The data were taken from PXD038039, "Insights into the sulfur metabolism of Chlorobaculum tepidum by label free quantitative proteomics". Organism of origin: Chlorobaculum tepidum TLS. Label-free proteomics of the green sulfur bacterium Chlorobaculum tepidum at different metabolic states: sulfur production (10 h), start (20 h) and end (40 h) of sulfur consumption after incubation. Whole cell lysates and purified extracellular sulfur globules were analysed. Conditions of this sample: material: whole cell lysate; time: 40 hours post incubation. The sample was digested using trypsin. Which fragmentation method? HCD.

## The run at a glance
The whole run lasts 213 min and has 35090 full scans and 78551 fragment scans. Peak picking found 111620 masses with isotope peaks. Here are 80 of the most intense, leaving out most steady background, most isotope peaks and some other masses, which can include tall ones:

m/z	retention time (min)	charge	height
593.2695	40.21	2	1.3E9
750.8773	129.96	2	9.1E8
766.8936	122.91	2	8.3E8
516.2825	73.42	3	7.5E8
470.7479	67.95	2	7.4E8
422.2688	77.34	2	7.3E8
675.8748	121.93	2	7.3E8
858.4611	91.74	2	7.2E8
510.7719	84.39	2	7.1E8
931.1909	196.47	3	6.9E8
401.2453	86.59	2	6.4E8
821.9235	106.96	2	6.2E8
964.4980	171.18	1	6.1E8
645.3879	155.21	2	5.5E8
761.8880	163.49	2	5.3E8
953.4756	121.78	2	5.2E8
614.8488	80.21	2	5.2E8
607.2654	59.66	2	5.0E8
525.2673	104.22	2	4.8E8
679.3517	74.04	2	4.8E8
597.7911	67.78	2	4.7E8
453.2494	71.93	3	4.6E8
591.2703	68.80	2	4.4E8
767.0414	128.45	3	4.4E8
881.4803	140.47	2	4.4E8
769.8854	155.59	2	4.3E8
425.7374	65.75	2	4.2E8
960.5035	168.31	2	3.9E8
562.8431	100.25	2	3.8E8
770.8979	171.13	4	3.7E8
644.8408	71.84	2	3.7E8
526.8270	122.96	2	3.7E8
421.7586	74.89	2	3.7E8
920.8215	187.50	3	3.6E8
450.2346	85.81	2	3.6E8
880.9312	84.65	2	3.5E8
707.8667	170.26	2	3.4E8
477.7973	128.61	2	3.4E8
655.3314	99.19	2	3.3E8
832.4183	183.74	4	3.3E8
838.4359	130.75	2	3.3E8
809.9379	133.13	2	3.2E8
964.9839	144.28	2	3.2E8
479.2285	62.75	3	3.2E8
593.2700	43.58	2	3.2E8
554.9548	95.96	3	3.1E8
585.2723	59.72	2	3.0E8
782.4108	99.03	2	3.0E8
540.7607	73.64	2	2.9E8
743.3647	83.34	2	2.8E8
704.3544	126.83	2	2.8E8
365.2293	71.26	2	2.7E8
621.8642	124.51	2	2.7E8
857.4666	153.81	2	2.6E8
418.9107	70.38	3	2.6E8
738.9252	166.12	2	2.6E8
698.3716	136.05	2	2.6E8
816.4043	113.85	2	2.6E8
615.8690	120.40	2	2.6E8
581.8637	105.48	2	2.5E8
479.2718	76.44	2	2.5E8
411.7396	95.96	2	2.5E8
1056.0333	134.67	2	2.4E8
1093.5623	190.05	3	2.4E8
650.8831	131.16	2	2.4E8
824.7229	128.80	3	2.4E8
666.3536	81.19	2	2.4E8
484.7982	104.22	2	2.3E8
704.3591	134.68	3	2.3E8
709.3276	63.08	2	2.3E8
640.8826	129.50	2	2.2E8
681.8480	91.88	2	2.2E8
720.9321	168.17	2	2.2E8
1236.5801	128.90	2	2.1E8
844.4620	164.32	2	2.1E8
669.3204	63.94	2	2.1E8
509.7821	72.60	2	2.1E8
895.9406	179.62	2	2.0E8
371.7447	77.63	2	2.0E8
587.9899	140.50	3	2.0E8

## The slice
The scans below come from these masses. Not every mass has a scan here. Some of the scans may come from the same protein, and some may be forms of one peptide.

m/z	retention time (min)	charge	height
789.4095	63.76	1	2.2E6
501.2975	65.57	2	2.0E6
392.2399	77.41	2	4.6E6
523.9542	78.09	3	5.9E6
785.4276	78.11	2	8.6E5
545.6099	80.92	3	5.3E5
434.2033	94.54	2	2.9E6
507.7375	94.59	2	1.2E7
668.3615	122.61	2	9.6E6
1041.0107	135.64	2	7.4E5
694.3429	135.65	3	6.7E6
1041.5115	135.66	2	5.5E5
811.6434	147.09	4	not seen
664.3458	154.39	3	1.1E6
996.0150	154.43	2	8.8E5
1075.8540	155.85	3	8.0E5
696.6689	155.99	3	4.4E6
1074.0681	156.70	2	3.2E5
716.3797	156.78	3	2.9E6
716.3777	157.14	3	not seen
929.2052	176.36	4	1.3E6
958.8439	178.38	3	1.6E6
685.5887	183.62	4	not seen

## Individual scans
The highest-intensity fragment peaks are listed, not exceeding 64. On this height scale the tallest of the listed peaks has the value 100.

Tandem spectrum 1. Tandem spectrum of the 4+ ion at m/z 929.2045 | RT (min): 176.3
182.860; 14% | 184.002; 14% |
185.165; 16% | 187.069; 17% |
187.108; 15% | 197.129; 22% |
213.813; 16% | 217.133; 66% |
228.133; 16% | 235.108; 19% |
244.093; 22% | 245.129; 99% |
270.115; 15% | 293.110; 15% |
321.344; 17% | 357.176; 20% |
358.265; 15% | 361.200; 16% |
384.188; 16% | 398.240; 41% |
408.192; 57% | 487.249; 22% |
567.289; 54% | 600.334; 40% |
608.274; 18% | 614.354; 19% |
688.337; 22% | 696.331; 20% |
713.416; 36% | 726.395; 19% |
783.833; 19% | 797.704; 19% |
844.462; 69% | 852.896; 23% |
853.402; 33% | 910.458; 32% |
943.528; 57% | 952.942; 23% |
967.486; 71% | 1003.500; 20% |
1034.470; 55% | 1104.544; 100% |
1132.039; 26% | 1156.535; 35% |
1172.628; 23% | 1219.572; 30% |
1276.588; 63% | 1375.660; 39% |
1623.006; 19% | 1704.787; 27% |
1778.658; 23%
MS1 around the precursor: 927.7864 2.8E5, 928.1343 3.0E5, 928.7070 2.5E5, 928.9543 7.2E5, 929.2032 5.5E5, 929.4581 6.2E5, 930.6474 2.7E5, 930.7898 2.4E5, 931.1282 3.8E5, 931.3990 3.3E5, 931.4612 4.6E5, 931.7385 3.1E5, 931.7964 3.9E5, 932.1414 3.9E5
Ions assigned:
- y5, 567.289
- y6 +E, 696.331
- y8 +TL, 910.458
- y9 +G, 967.486
- y10 +H, 1104.544
- y11 +D, 1219.572
- y12 +G, 1276.588
- y13 +V, 1375.660
- y13++, 688.337
- y17, 1704.787
- y17++, 852.896
- y19++ +AE, 952.942
- y20++ +Y, 1034.470
- y22++ +PF, 1156.535
- b2 +VS, 187.108
- b5 +GDK, 487.249
- b6 +L, 600.334
- b7 +L, 713.416
- b8 +M, 844.462
- b9 +V, 943.528
- PF-CO internal, 217.133
- QV internal, 228.133
- YA internal, 235.108
- DQ internal, 244.093
- PF internal, 245.129
- LDQ internal, 357.176
- PFY internal, 408.192
- PFYAE internal, 608.274
- y17++ isotope, 853.402
Top candidate: VSGDKLLMVLDQTPFYAESGGQVGDHGTLETAGYR as its M+2 isotope (confidence 95%)
Source protein: Alanine--tRNA ligase (alaS, Q8KG04)

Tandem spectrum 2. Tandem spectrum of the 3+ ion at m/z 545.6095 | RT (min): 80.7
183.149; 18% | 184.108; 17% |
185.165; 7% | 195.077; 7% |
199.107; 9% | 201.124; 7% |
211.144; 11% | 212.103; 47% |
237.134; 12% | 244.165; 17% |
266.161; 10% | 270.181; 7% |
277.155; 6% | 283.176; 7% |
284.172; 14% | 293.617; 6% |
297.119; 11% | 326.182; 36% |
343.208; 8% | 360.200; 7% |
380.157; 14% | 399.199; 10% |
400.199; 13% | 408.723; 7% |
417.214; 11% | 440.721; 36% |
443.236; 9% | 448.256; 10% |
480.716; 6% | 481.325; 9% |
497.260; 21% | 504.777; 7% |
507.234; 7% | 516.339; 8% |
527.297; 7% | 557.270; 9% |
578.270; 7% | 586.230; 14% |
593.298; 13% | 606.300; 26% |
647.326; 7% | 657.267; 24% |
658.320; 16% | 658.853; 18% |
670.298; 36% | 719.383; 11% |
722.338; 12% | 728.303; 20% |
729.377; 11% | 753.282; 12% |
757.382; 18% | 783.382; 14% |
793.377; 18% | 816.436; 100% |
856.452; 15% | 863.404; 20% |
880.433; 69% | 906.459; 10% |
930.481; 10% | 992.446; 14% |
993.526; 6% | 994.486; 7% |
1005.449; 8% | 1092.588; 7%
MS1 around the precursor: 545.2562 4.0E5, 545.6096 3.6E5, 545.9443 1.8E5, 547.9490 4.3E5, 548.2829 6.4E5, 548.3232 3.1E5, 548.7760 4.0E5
Ions assigned:
- y3 +HDK, 399.199
- y5 +SA, 557.270
- y6 +T, 658.320
- y7 +V, 757.382
- y8 +V, 856.452
- y9 +H, 993.526
- y9++, 497.260
- y10 +V, 1092.588
- y12-NH3++, 658.853
Top candidate: DGEQIVHVVTSAHDK (confidence 90%)
Source protein: Alanine--tRNA ligase (alaS, Q8KG04)
Likely also present: THEAM(ox)AALAETM(ox)TPK/3 at m/z 545.26, with y2 244.165, b5 586.230, y5 593.298, b6 657.267, y6 722.338, b7 728.303, y7 793.377, y8 906.459

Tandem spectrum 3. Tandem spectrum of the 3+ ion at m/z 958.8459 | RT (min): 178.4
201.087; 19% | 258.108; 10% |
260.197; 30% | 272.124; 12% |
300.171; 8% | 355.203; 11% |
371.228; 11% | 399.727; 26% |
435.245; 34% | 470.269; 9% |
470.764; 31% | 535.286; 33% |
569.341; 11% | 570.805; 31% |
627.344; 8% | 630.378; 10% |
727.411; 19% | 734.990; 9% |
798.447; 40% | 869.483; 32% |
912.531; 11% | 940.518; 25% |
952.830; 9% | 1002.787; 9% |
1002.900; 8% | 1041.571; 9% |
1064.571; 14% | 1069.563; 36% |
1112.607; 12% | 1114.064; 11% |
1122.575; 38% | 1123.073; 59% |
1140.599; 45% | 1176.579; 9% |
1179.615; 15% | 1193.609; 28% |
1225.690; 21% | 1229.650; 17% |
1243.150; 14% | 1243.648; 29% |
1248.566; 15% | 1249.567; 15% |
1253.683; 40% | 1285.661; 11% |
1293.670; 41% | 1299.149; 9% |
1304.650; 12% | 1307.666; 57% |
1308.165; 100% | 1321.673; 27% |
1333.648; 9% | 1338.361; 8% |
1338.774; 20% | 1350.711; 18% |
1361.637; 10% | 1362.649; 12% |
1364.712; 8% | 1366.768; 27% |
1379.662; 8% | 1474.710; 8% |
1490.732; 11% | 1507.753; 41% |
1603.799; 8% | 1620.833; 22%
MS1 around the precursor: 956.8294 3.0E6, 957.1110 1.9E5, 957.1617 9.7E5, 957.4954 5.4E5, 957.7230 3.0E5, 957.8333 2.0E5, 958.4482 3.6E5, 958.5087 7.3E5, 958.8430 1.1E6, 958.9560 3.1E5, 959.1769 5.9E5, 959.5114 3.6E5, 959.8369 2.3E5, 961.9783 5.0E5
Ions assigned:
- y2 +IK, 260.197
- y5 +LQE, 630.378
- y8 +YRD, 1064.571
- y9 +E, 1193.609
- y10 +Q, 1321.673
- y11 +W, 1507.753
- y12 +L, 1620.833
- b4, 470.269
- b5 +V, 569.341
- b7 +TG, 727.411
- b8 +A, 798.447
- b8++, 399.727
- b9 +A, 869.483
- b9++, 435.245
- b10 +A, 940.518
- b10++, 470.764
- b11 +E, 1069.563
- b11++, 535.286
- b12 +A, 1140.599
- b12++, 570.805
- b13 +L, 1253.683
- b13++, 627.344
- b14 +L, 1366.768
- b20++, 1122.575
- b22++ +LQ, 1243.150
- b23++ +E, 1307.666
- y3-H2O, 371.228
- y9-NH3, 1176.579
- y10-NH3, 1304.650
- y11-NH3, 1490.732
- y12-NH3, 1603.799
- y23-H2O++, 1293.670
- b7-H2O++, 355.203
- b20-NH3++, 1114.064
- b23-NH3++, 1299.149
- a10, 912.531
- a11, 1041.571
- a12, 1112.607
- a13, 1225.690
- a14, 1338.774
- p-NH3+++, 952.830
- EA internal, 201.087
- QE internal, 258.108
- AAE internal, 272.124
- LW internal, 300.171
- b20++ isotope, 1123.073
- b22++ isotope, 1243.648
- b23++ isotope, 1308.165
Top candidate: RIEAVTGAAAEALLWQEYRDLQEIK as its M+1 isotope (confidence 99%)
Source protein: Alanine--tRNA ligase (alaS, Q8KG04)

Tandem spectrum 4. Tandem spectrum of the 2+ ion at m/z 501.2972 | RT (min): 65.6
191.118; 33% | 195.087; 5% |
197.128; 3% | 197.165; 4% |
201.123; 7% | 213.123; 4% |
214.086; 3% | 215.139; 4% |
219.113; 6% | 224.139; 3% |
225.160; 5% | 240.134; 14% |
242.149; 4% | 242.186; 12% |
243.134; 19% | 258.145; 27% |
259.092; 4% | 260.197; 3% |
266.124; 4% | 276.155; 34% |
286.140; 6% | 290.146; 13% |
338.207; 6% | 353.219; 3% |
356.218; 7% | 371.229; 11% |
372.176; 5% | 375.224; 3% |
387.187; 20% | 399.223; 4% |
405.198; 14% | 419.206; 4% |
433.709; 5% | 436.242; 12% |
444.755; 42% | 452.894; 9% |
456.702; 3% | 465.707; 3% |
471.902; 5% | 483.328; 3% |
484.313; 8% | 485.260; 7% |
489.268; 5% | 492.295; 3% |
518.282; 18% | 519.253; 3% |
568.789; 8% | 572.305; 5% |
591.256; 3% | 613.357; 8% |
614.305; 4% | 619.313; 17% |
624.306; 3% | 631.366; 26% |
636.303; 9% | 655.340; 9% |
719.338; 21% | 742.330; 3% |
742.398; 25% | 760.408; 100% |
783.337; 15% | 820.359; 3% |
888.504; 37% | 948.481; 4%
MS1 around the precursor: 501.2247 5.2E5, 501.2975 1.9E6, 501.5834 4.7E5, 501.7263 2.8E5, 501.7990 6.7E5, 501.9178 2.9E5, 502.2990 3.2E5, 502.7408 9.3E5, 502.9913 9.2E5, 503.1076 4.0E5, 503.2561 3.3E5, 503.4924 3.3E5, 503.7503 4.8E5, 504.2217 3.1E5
Ions assigned:
- y2 +EK, 276.155
- y3 +E, 405.198
- y4 +L, 518.282
- y5 +L, 631.366
- y6 +E, 760.408
- y7 +K, 888.504
- y7++, 444.755
- b2 +IK, 242.186
- b3 +E, 371.229
- b4 +L, 484.313
- y2-H2O, 258.145
- y3-H2O, 387.187
- y5-H2O, 613.357
- y6-H2O, 742.398
- y7-NH3++, 436.242
- b2-NH3, 225.160
- b3-H2O, 353.219
- p-H2O++, 492.295
- EL-CO internal, 215.139
- EL internal, 243.134
- EE internal, 259.092
- ELL-H2O internal, 338.207
- ELL internal, 356.218
- LEE internal, 372.176
- ELLE internal, 485.260
Top candidate: IKELLEEK (confidence 99%)
Source protein: Alanine--tRNA ligase (alaS, Q8KG04)

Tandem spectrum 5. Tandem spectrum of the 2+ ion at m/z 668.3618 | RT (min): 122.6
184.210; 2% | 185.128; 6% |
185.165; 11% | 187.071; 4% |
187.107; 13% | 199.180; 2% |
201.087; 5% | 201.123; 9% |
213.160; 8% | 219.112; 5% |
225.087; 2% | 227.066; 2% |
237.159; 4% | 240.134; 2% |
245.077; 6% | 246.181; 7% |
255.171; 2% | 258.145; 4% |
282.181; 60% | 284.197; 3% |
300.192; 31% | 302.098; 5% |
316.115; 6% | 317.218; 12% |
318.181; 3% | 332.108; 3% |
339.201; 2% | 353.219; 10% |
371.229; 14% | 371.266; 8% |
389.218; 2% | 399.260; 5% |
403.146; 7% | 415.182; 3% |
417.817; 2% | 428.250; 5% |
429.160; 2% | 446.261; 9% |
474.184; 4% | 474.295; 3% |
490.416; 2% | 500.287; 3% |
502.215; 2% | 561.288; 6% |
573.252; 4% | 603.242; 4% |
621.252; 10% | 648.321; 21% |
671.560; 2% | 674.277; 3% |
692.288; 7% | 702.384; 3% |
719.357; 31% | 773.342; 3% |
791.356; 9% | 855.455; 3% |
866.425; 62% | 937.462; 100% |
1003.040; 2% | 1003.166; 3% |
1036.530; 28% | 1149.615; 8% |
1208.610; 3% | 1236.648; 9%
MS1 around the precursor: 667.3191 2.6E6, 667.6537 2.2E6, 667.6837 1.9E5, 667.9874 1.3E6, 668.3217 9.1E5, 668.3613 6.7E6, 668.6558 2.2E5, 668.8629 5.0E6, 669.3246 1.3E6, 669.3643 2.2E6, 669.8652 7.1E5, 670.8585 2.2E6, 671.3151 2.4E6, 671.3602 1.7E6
Ions assigned:
- y2 +VK, 246.181
- y3 +A, 317.218
- y4 +E, 446.261
- y5 +D, 561.288
- y6 +S, 648.321
- y7 +A, 719.357
- y8 +F, 866.425
- y9 +A, 937.462
- y10 +V, 1036.530
- y11 +L, 1149.615
- y12 +S, 1236.648
- b2 +VS, 187.107
- b3 +L, 300.192
- b4 +V, 399.260
- y4-H2O, 428.250
- b3-H2O, 282.181
- a4, 371.266
- LV-CO internal, 185.165
- EA internal, 201.087
- SL internal, 201.123
- LV internal, 213.160
- AF internal, 219.112
- DE-H2O internal, 227.066
- DE internal, 245.077
- LVA internal, 284.197
- DEA internal, 316.115
- VAF internal, 318.181
- SDE internal, 332.108
- SLVA internal, 371.229
- VAFA internal, 389.218
- ASDE internal, 403.146
- DEAV internal, 415.182
Top candidate: VSLVAFASDEAVK (confidence 99%)
Source protein: Alanine--tRNA ligase (alaS, Q8KG04)

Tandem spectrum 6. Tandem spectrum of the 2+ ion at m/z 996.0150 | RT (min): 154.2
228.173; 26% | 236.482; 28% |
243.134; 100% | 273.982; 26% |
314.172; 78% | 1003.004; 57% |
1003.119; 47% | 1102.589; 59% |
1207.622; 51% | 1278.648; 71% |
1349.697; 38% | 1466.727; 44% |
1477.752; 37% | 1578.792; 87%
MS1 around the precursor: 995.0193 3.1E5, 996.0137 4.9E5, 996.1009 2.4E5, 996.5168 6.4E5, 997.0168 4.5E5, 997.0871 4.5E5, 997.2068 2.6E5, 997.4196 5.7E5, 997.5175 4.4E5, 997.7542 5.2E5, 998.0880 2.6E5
Ions assigned:
- y9, 1207.622
- y10 +A, 1278.648
- y11 +A, 1349.697
- y13 +GA, 1477.752
- y14 +T, 1578.792
- b2 +IE, 243.134
- b3 +A, 314.172
Top candidate: IEAVTGAAAEALLWQEYR (confidence 90%)
Source protein: Alanine--tRNA ligase (alaS, Q8KG04)

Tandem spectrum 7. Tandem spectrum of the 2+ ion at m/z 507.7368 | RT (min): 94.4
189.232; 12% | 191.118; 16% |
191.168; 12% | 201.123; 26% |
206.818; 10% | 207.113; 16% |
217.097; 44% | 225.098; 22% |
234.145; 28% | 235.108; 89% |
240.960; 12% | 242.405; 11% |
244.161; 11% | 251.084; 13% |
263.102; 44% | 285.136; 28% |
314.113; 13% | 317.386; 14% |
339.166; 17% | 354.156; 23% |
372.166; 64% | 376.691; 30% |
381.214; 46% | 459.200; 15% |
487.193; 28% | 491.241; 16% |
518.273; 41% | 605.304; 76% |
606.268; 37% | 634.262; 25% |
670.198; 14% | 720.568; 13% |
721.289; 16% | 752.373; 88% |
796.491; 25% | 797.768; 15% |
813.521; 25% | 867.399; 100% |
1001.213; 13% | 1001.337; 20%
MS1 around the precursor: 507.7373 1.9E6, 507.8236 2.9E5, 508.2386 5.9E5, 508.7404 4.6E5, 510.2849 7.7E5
Ions assigned:
- y2 +SK, 234.145
- y3 +F, 381.214
- y4 +H, 518.273
- y5 +S, 605.304
- y6 +F, 752.373
- y6++, 376.691
- y7 +D, 867.399
- b2 +FD, 263.102
- b5 +FSH, 634.262
- a2, 235.108
- a5, 606.268
- SH internal, 225.098
- HF internal, 285.136
- FSH-H2O internal, 354.156
- FSH internal, 372.166
- SHFS internal, 459.200
- DFSH internal, 487.193
Top candidate: FDFSHFSK (confidence 99%)
Source protein: Alanine--tRNA ligase (alaS, Q8KG04)

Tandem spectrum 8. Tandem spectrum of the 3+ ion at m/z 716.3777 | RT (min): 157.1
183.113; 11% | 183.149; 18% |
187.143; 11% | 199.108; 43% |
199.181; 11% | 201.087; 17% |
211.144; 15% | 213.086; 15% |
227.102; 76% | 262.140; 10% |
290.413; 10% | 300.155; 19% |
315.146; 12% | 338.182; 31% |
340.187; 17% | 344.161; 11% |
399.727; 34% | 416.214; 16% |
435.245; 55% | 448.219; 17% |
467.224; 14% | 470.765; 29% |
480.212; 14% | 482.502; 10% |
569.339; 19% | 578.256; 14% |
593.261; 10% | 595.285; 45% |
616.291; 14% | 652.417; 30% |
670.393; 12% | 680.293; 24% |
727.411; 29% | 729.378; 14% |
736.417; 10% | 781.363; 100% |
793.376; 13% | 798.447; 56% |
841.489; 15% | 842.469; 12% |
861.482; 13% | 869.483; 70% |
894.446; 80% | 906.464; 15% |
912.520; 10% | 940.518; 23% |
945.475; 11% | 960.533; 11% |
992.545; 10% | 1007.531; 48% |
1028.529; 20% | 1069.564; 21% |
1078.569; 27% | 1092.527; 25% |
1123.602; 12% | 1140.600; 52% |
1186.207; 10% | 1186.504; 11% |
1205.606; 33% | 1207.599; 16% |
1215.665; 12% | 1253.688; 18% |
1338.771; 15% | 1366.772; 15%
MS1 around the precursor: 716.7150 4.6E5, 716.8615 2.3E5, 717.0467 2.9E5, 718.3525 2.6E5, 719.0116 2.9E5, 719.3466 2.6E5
Ions assigned:
- y2 +YR, 338.182
- y3 +E, 467.224
- y4 +Q, 595.285
- y5 +W, 781.363
- y6 +L, 894.446
- y7 +L, 1007.531
- y8 +A, 1078.569
- y9 +E, 1207.599
- b5, 569.339
- b6 +T, 670.393
- b7 +G, 727.411
- b8 +A, 798.447
- b8++, 399.727
- b9 +A, 869.483
- b9++, 435.245
- b10 +A, 940.518
- b10++, 470.765
- b11 +E, 1069.564
- b12 +A, 1140.600
- b13 +L, 1253.688
- b14 +L, 1366.772
- y4-NH3, 578.256
- a9, 841.489
- a10, 912.520
- a14, 1338.771
- EA internal, 201.087
- EAV internal, 300.155
- WQ internal, 315.146
Top candidate: RIEAVTGAAAEALLWQEYR (confidence 99%)
Source protein: Alanine--tRNA ligase (alaS, Q8KG04)

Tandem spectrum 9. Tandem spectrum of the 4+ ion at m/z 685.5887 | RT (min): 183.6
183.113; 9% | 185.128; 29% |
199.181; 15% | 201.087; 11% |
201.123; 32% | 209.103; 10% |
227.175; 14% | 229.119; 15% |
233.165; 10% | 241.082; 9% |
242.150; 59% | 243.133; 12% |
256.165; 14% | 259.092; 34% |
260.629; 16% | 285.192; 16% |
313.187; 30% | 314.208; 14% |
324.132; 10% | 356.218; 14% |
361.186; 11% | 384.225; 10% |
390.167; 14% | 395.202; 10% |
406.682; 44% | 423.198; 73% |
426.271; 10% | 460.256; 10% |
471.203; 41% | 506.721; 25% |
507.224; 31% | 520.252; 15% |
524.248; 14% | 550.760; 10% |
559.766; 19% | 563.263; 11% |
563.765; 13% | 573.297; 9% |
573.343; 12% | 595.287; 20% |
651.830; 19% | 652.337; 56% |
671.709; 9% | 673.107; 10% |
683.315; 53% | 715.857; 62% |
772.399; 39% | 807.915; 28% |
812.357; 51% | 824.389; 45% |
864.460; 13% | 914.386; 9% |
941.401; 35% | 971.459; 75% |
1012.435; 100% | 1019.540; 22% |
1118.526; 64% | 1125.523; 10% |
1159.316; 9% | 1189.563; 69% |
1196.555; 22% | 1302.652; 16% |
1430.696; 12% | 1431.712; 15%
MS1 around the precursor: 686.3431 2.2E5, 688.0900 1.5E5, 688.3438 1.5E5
Ions assigned:
- y3 +ADR, 361.186
- y4 +Y, 524.248
- y5 +K, 652.337
- y7 +GD, 824.389
- y8 +F, 971.459
- y9 +F, 1118.526
- y9++, 559.766
- y10 +A, 1189.563
- y10++, 595.287
- y11 +L, 1302.652
- y11++, 651.830
- y13 +GA, 1430.696
- y13++, 715.857
- y14++ +L, 772.399
- y15++ +A, 807.915
- y16++ +L, 864.460
- b2 +HA, 209.103
- b3 +D, 324.132
- b4 +V, 423.198
- b5 +P, 520.252
- b5++, 260.629
- b6 +Y, 683.315
- b7 +E, 812.357
- b7++, 406.682
- b8 +E, 941.401
- b8++, 471.203
- b9 +A, 1012.435
- b9++, 506.721
- b10 +L, 1125.523
- b10++, 563.263
- b11 +A, 1196.555
- y4-NH3, 507.224
- y9-H2O++, 550.760
- a4, 395.202
- AL internal, 185.128
- EA internal, 201.087
- EE-H2O internal, 241.082
- ALG internal, 242.150
- ALA internal, 256.165
- EE internal, 259.092
- ALGA internal, 313.187
- PYE internal, 390.167
- b10++ isotope, 563.765
- y13 isotope, 1431.712
Top candidate: HADVPYEEALALGALAFFGDKYADR (confidence 99%)
Source protein: Alanine--tRNA ligase (alaS, Q8KG04)

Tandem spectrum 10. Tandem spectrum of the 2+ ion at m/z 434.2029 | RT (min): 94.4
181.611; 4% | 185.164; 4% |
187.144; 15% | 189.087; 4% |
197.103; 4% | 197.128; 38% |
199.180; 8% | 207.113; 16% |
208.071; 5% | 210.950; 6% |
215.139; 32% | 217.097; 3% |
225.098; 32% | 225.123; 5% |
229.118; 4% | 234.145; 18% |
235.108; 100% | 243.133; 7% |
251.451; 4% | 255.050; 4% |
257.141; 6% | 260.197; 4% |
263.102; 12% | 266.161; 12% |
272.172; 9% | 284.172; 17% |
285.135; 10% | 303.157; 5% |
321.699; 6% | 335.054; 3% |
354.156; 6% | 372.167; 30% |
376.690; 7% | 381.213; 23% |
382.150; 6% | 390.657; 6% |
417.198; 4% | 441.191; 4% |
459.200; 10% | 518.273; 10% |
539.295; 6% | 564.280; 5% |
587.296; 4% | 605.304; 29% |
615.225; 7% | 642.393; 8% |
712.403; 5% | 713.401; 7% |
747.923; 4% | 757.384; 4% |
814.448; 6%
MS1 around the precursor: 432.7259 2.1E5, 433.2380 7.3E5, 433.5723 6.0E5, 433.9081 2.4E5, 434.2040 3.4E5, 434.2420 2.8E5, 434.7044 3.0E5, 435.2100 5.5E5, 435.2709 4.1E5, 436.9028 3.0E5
Compared with scan 7, the neutral mass is about 147.07 Da lighter. Shared peaks include scan 7's y2, y3, y4, y5 and y6++.
Ions assigned:
- y2 +SK, 234.145
- y3 +F, 381.213
- y4 +H, 518.273
- y5 +S, 605.304
- y5++, 303.157
- y6++ +F, 376.690
- b2 +DF, 263.102
- y5-H2O, 587.296
- a2, 235.108
- FSH-H2O internal, 354.156
- FSH internal, 372.167
- SHFS internal, 459.200
Top candidate: DFSHFSK (confidence 98%)
Source protein: Alanine--tRNA ligase (alaS, Q8KG04)

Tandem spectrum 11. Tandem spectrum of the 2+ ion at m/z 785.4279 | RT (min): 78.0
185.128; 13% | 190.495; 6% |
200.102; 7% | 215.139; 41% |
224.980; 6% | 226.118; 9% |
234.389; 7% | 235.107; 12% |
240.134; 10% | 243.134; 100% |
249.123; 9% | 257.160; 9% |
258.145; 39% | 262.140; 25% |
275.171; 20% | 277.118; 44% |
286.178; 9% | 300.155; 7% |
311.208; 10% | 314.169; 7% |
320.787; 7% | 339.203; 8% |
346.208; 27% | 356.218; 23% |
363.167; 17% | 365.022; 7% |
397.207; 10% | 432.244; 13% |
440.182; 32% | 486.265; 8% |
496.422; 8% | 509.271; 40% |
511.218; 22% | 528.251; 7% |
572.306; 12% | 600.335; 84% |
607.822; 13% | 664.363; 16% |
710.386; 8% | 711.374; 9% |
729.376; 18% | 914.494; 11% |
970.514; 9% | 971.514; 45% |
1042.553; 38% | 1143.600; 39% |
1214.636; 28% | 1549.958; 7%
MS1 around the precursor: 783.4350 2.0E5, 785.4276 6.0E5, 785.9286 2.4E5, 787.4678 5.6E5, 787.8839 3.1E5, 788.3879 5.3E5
Ions assigned:
- y2 +DK, 262.140
- y4 +GI, 432.244
- y6 +PA, 600.335
- y7 +E, 729.376
- y9 +GK, 914.494
- y10 +G, 971.514
- y10++, 486.265
- y11 +A, 1042.553
- y12 +T, 1143.600
- y12++, 572.306
- y13 +A, 1214.636
- y13++, 607.822
- y14++ +L, 664.363
- b2 +LE, 243.134
- b3 +L, 356.218
- b10, 970.514
- a2, 215.139
- LA internal, 185.128
- PAG internal, 226.118
- KE-H2O internal, 240.134
- KE internal, 258.145
- LAT internal, 286.178
- ELA internal, 314.169
- PAGI internal, 339.203
Top candidate: LELATAGGKEPAGIDK (confidence 99%)
Source protein: Alanine--tRNA ligase (alaS, Q8KG04)

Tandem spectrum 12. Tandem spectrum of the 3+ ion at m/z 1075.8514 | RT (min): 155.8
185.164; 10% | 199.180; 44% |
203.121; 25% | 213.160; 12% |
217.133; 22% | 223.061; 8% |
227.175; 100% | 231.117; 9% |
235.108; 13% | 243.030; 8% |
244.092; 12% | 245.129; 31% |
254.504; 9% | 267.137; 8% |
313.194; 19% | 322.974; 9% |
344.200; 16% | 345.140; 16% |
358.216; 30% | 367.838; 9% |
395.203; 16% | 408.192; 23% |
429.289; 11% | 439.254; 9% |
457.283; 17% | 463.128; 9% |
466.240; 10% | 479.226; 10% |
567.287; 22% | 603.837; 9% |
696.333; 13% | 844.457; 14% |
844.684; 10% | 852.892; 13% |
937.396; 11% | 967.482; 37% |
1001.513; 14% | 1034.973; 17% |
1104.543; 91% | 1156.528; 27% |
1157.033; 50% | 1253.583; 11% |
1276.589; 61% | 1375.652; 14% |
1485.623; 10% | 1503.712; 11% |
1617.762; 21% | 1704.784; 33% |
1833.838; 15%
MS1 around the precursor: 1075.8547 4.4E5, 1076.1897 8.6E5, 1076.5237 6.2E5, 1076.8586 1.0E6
Ions assigned:
- y3 +GYR, 395.203
- y4 +A, 466.240
- y5 +T, 567.287
- y6 +E, 696.333
- y9 +GTL, 967.482
- y10 +H, 1104.543
- y12 +GD, 1276.589
- y13 +V, 1375.652
- y14 +Q, 1503.712
- y16 +GG, 1617.762
- y17 +S, 1704.784
- y17++, 852.892
- y18 +E, 1833.838
- y22++, 1156.528
- b2 +LL, 227.175
- b3 +M, 358.216
- b4 +V, 457.283
- a2, 199.180
- a4, 429.289
- VL-CO internal, 185.164
- MV-CO internal, 203.121
- VL internal, 213.160
- PF-CO internal, 217.133
- MV internal, 231.117
- YA internal, 235.108
- DQ internal, 244.092
- PF internal, 245.129
- LMV internal, 344.200
- DQT internal, 345.140
- PFY internal, 408.192
- PFYA internal, 479.226
- y22++ isotope, 1157.033
Top candidate: LLMVLDQTPFYAESGGQVGDHGTLETAGYR (confidence 99%)
Source protein: Alanine--tRNA ligase (alaS, Q8KG04)

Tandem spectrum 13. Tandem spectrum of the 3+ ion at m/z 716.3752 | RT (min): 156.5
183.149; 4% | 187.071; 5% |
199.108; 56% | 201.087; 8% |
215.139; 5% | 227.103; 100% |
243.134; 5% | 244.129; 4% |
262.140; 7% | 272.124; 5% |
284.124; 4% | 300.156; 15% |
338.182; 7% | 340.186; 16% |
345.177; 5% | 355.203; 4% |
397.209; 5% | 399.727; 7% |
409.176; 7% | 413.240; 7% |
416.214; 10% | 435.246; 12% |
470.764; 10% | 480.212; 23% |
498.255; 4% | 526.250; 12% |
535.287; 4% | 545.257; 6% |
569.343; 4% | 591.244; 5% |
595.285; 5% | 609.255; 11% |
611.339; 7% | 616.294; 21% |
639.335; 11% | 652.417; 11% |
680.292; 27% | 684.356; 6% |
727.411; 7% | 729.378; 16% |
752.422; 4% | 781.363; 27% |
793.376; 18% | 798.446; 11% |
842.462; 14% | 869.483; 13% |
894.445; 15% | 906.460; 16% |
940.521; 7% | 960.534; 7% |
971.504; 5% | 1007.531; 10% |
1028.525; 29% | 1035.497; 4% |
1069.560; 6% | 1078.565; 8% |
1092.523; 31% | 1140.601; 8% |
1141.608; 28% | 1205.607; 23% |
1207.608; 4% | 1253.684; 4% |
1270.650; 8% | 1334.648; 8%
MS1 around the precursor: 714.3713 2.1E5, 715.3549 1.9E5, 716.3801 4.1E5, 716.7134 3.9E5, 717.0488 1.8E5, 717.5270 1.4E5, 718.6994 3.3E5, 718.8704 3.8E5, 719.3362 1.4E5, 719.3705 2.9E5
The same precursor as scan 8. Recurring here: that scan's b13, y2, y4, y5, y6, y7, y8 and y9.
Ions assigned:
- y2 +YR, 338.182
- y4 +QE, 595.285
- y5 +W, 781.363
- y6 +L, 894.445
- y7 +L, 1007.531
- y8 +A, 1078.565
- y9 +E, 1207.608
- b5, 569.343
- b7 +TG, 727.411
- b8 +A, 798.446
- b8++, 399.727
- b9 +A, 869.483
- b9++, 435.246
- b10 +A, 940.521
- b10++, 470.764
- b11 +E, 1069.560
- b11++, 535.287
- b12 +A, 1140.601
- b13 +L, 1253.684
- b7-H2O++, 355.203
- AAE internal, 272.124
- EAV internal, 300.156
- IEAV internal, 413.240
Top candidate: RIEAVTGAAAEALLWQEYR (confidence 90%)
Source protein: Alanine--tRNA ligase (alaS, Q8KG04)

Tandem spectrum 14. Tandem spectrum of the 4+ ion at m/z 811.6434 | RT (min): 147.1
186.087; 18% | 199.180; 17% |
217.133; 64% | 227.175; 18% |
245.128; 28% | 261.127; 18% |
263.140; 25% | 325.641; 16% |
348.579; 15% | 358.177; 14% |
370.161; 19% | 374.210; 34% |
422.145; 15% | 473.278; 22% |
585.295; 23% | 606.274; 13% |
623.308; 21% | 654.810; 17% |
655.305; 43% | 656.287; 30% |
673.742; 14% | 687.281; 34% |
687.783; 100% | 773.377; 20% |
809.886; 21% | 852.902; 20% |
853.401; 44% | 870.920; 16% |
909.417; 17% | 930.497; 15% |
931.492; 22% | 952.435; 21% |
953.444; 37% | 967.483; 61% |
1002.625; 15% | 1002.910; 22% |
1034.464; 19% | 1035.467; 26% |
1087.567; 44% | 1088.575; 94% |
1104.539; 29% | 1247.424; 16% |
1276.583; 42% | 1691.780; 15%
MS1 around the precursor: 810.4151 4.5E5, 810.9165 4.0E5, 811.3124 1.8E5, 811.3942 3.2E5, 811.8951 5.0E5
Ions assigned:
- y9, 967.483
- y10 +H, 1104.539
- y12 +GD, 1276.583
- y17++, 852.902
- y20++ +YAE, 1034.464
- b2 +LL, 227.175
- b3 +M(ox), 374.210
- b4 +V, 473.278
- b8, 930.497
- a2, 199.180
- y17++ isotope, 853.401
- b8 isotope, 931.492
Top candidate: LLM(ox)VLDQTPFYAESGGQVGDHGTLETAGYR as its M+2 isotope (confidence 90%)
Source protein: Alanine--tRNA ligase (alaS, Q8KG04)

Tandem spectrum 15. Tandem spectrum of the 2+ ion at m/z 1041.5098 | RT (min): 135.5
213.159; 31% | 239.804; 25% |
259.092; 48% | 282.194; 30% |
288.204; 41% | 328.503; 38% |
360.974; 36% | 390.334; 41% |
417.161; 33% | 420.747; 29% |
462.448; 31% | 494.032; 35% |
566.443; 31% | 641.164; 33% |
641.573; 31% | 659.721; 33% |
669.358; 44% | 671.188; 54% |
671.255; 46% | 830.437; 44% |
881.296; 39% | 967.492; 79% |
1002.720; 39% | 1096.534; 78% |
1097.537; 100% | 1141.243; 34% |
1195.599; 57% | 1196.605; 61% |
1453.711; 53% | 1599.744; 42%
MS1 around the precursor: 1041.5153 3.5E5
Ions assigned:
- y2 +IR, 288.204
- y7, 830.437
- y8 +H, 967.492
- y9 +E, 1096.534
- y10 +V, 1195.599
- SAEE internal, 417.161
- y9 isotope, 1097.537
- y10 isotope, 1196.605
Top candidate: VSAEELEQVEHEVNAEIR as its M+1 isotope (confidence 90%)
Source protein: Alanine--tRNA ligase (alaS, Q8KG04)

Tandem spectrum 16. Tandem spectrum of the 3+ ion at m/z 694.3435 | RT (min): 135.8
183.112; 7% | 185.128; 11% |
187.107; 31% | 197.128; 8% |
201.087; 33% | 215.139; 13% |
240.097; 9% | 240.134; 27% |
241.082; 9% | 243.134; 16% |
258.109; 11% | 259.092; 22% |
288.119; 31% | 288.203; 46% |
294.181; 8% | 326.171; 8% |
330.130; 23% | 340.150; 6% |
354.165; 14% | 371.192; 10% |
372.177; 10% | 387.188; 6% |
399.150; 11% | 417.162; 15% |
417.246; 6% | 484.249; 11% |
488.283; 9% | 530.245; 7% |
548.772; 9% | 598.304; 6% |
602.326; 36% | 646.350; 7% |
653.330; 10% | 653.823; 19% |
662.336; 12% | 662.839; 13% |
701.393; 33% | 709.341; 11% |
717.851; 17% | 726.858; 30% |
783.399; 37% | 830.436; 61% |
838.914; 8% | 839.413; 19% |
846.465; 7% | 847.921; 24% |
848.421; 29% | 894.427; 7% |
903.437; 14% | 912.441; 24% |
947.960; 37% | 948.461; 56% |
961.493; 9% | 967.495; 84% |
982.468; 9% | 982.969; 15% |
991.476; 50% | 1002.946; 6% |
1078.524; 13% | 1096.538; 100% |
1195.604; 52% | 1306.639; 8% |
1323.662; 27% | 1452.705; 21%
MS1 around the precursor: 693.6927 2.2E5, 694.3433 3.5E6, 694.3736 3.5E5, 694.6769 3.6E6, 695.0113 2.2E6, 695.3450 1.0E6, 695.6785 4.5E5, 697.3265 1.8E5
Ions assigned:
- y2 +IR, 288.203
- y3 +E, 417.246
- y4 +A, 488.283
- y5 +N, 602.326
- y6 +V, 701.393
- y7 +E, 830.436
- y8 +H, 967.495
- y8++, 484.249
- y9 +E, 1096.538
- y9++, 548.772
- y10 +V, 1195.604
- y10++, 598.304
- y11 +Q, 1323.662
- y11++, 662.336
- y12 +E, 1452.705
- y12++, 726.858
- y13++ +L, 783.399
- y14++ +E, 847.921
- y15++ +E, 912.441
- y16++ +A, 947.960
- y17++ +S, 991.476
- b2 +VS, 187.107
- b4 +AE, 387.188
- y9-H2O, 1078.524
- y11-NH3, 1306.639
- y11-H2O++, 653.330
- y11-NH3++, 653.823
- y12-H2O++, 717.851
- y14-H2O++, 838.914
- y14-NH3++, 839.413
- y15-H2O++, 903.437
- y17-H2O++, 982.468
- y17-NH3++, 982.969
- b3-H2O, 240.134
- AE internal, 201.087
- EL-CO internal, 215.139
- EQ-H2O internal, 240.097
- EE-H2O internal, 241.082
- EL internal, 243.134
- EQ internal, 258.109
- EE internal, 259.092
- SAE internal, 288.119
- AEE internal, 330.130
- EEL-H2O internal, 354.165
- LEQ internal, 371.192
- EEL internal, 372.177
- SAEE internal, 417.162
- y11++ isotope, 662.839
- y14++ isotope, 848.421
- y16++ isotope, 948.461
Top candidate: VSAEELEQVEHEVNAEIR (confidence 99%)
Source protein: Alanine--tRNA ligase (alaS, Q8KG04)

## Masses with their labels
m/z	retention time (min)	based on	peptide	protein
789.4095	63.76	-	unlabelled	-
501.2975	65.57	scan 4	IKELLEEK	alaS
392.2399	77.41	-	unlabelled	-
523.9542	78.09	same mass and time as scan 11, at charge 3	LELATAGGKEPAGIDK	alaS
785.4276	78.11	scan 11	LELATAGGKEPAGIDK	alaS
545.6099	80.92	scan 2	DGEQIVHVVTSAHDK	alaS
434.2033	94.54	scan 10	DFSHFSK	alaS
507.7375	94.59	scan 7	FDFSHFSK	alaS
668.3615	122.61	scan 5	VSLVAFASDEAVK	alaS
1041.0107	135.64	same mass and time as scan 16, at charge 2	VSAEELEQVEHEVNAEIR	alaS
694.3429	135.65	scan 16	VSAEELEQVEHEVNAEIR	alaS
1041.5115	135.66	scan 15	VSAEELEQVEHEVNAEIR as its M+1 isotope	alaS
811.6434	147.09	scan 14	LLM(ox)VLDQTPFYAESGGQVGDHGTLETAGYR as its M+2 isotope	alaS
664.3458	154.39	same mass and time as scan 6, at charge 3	IEAVTGAAAEALLWQEYR	alaS
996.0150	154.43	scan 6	IEAVTGAAAEALLWQEYR	alaS
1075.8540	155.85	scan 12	LLMVLDQTPFYAESGGQVGDHGTLETAGYR	alaS
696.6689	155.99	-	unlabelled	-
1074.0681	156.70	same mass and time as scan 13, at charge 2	RIEAVTGAAAEALLWQEYR	alaS
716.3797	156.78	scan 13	RIEAVTGAAAEALLWQEYR	alaS
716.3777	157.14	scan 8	RIEAVTGAAAEALLWQEYR	alaS
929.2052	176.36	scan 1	VSGDKLLMVLDQTPFYAESGGQVGDHGTLETAGYR as its M+2 isotope	alaS
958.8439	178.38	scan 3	RIEAVTGAAAEALLWQEYRDLQEIK as its M+1 isotope	alaS
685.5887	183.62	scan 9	HADVPYEEALALGALAFFGDKYADR	alaS

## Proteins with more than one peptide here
- Scans 1, 2, 3, 4, 5, 6, 7, 8, 9, 10, 11, 12, 13, 14, 15 and 16: 13 peptides of Alanine--tRNA ligase (alaS, Q8KG04). These scans cover residues 477-511, 520-534, 601-626, 634-658, 700-724, 739-746, 819-831 and 856-871 of its 885 residues.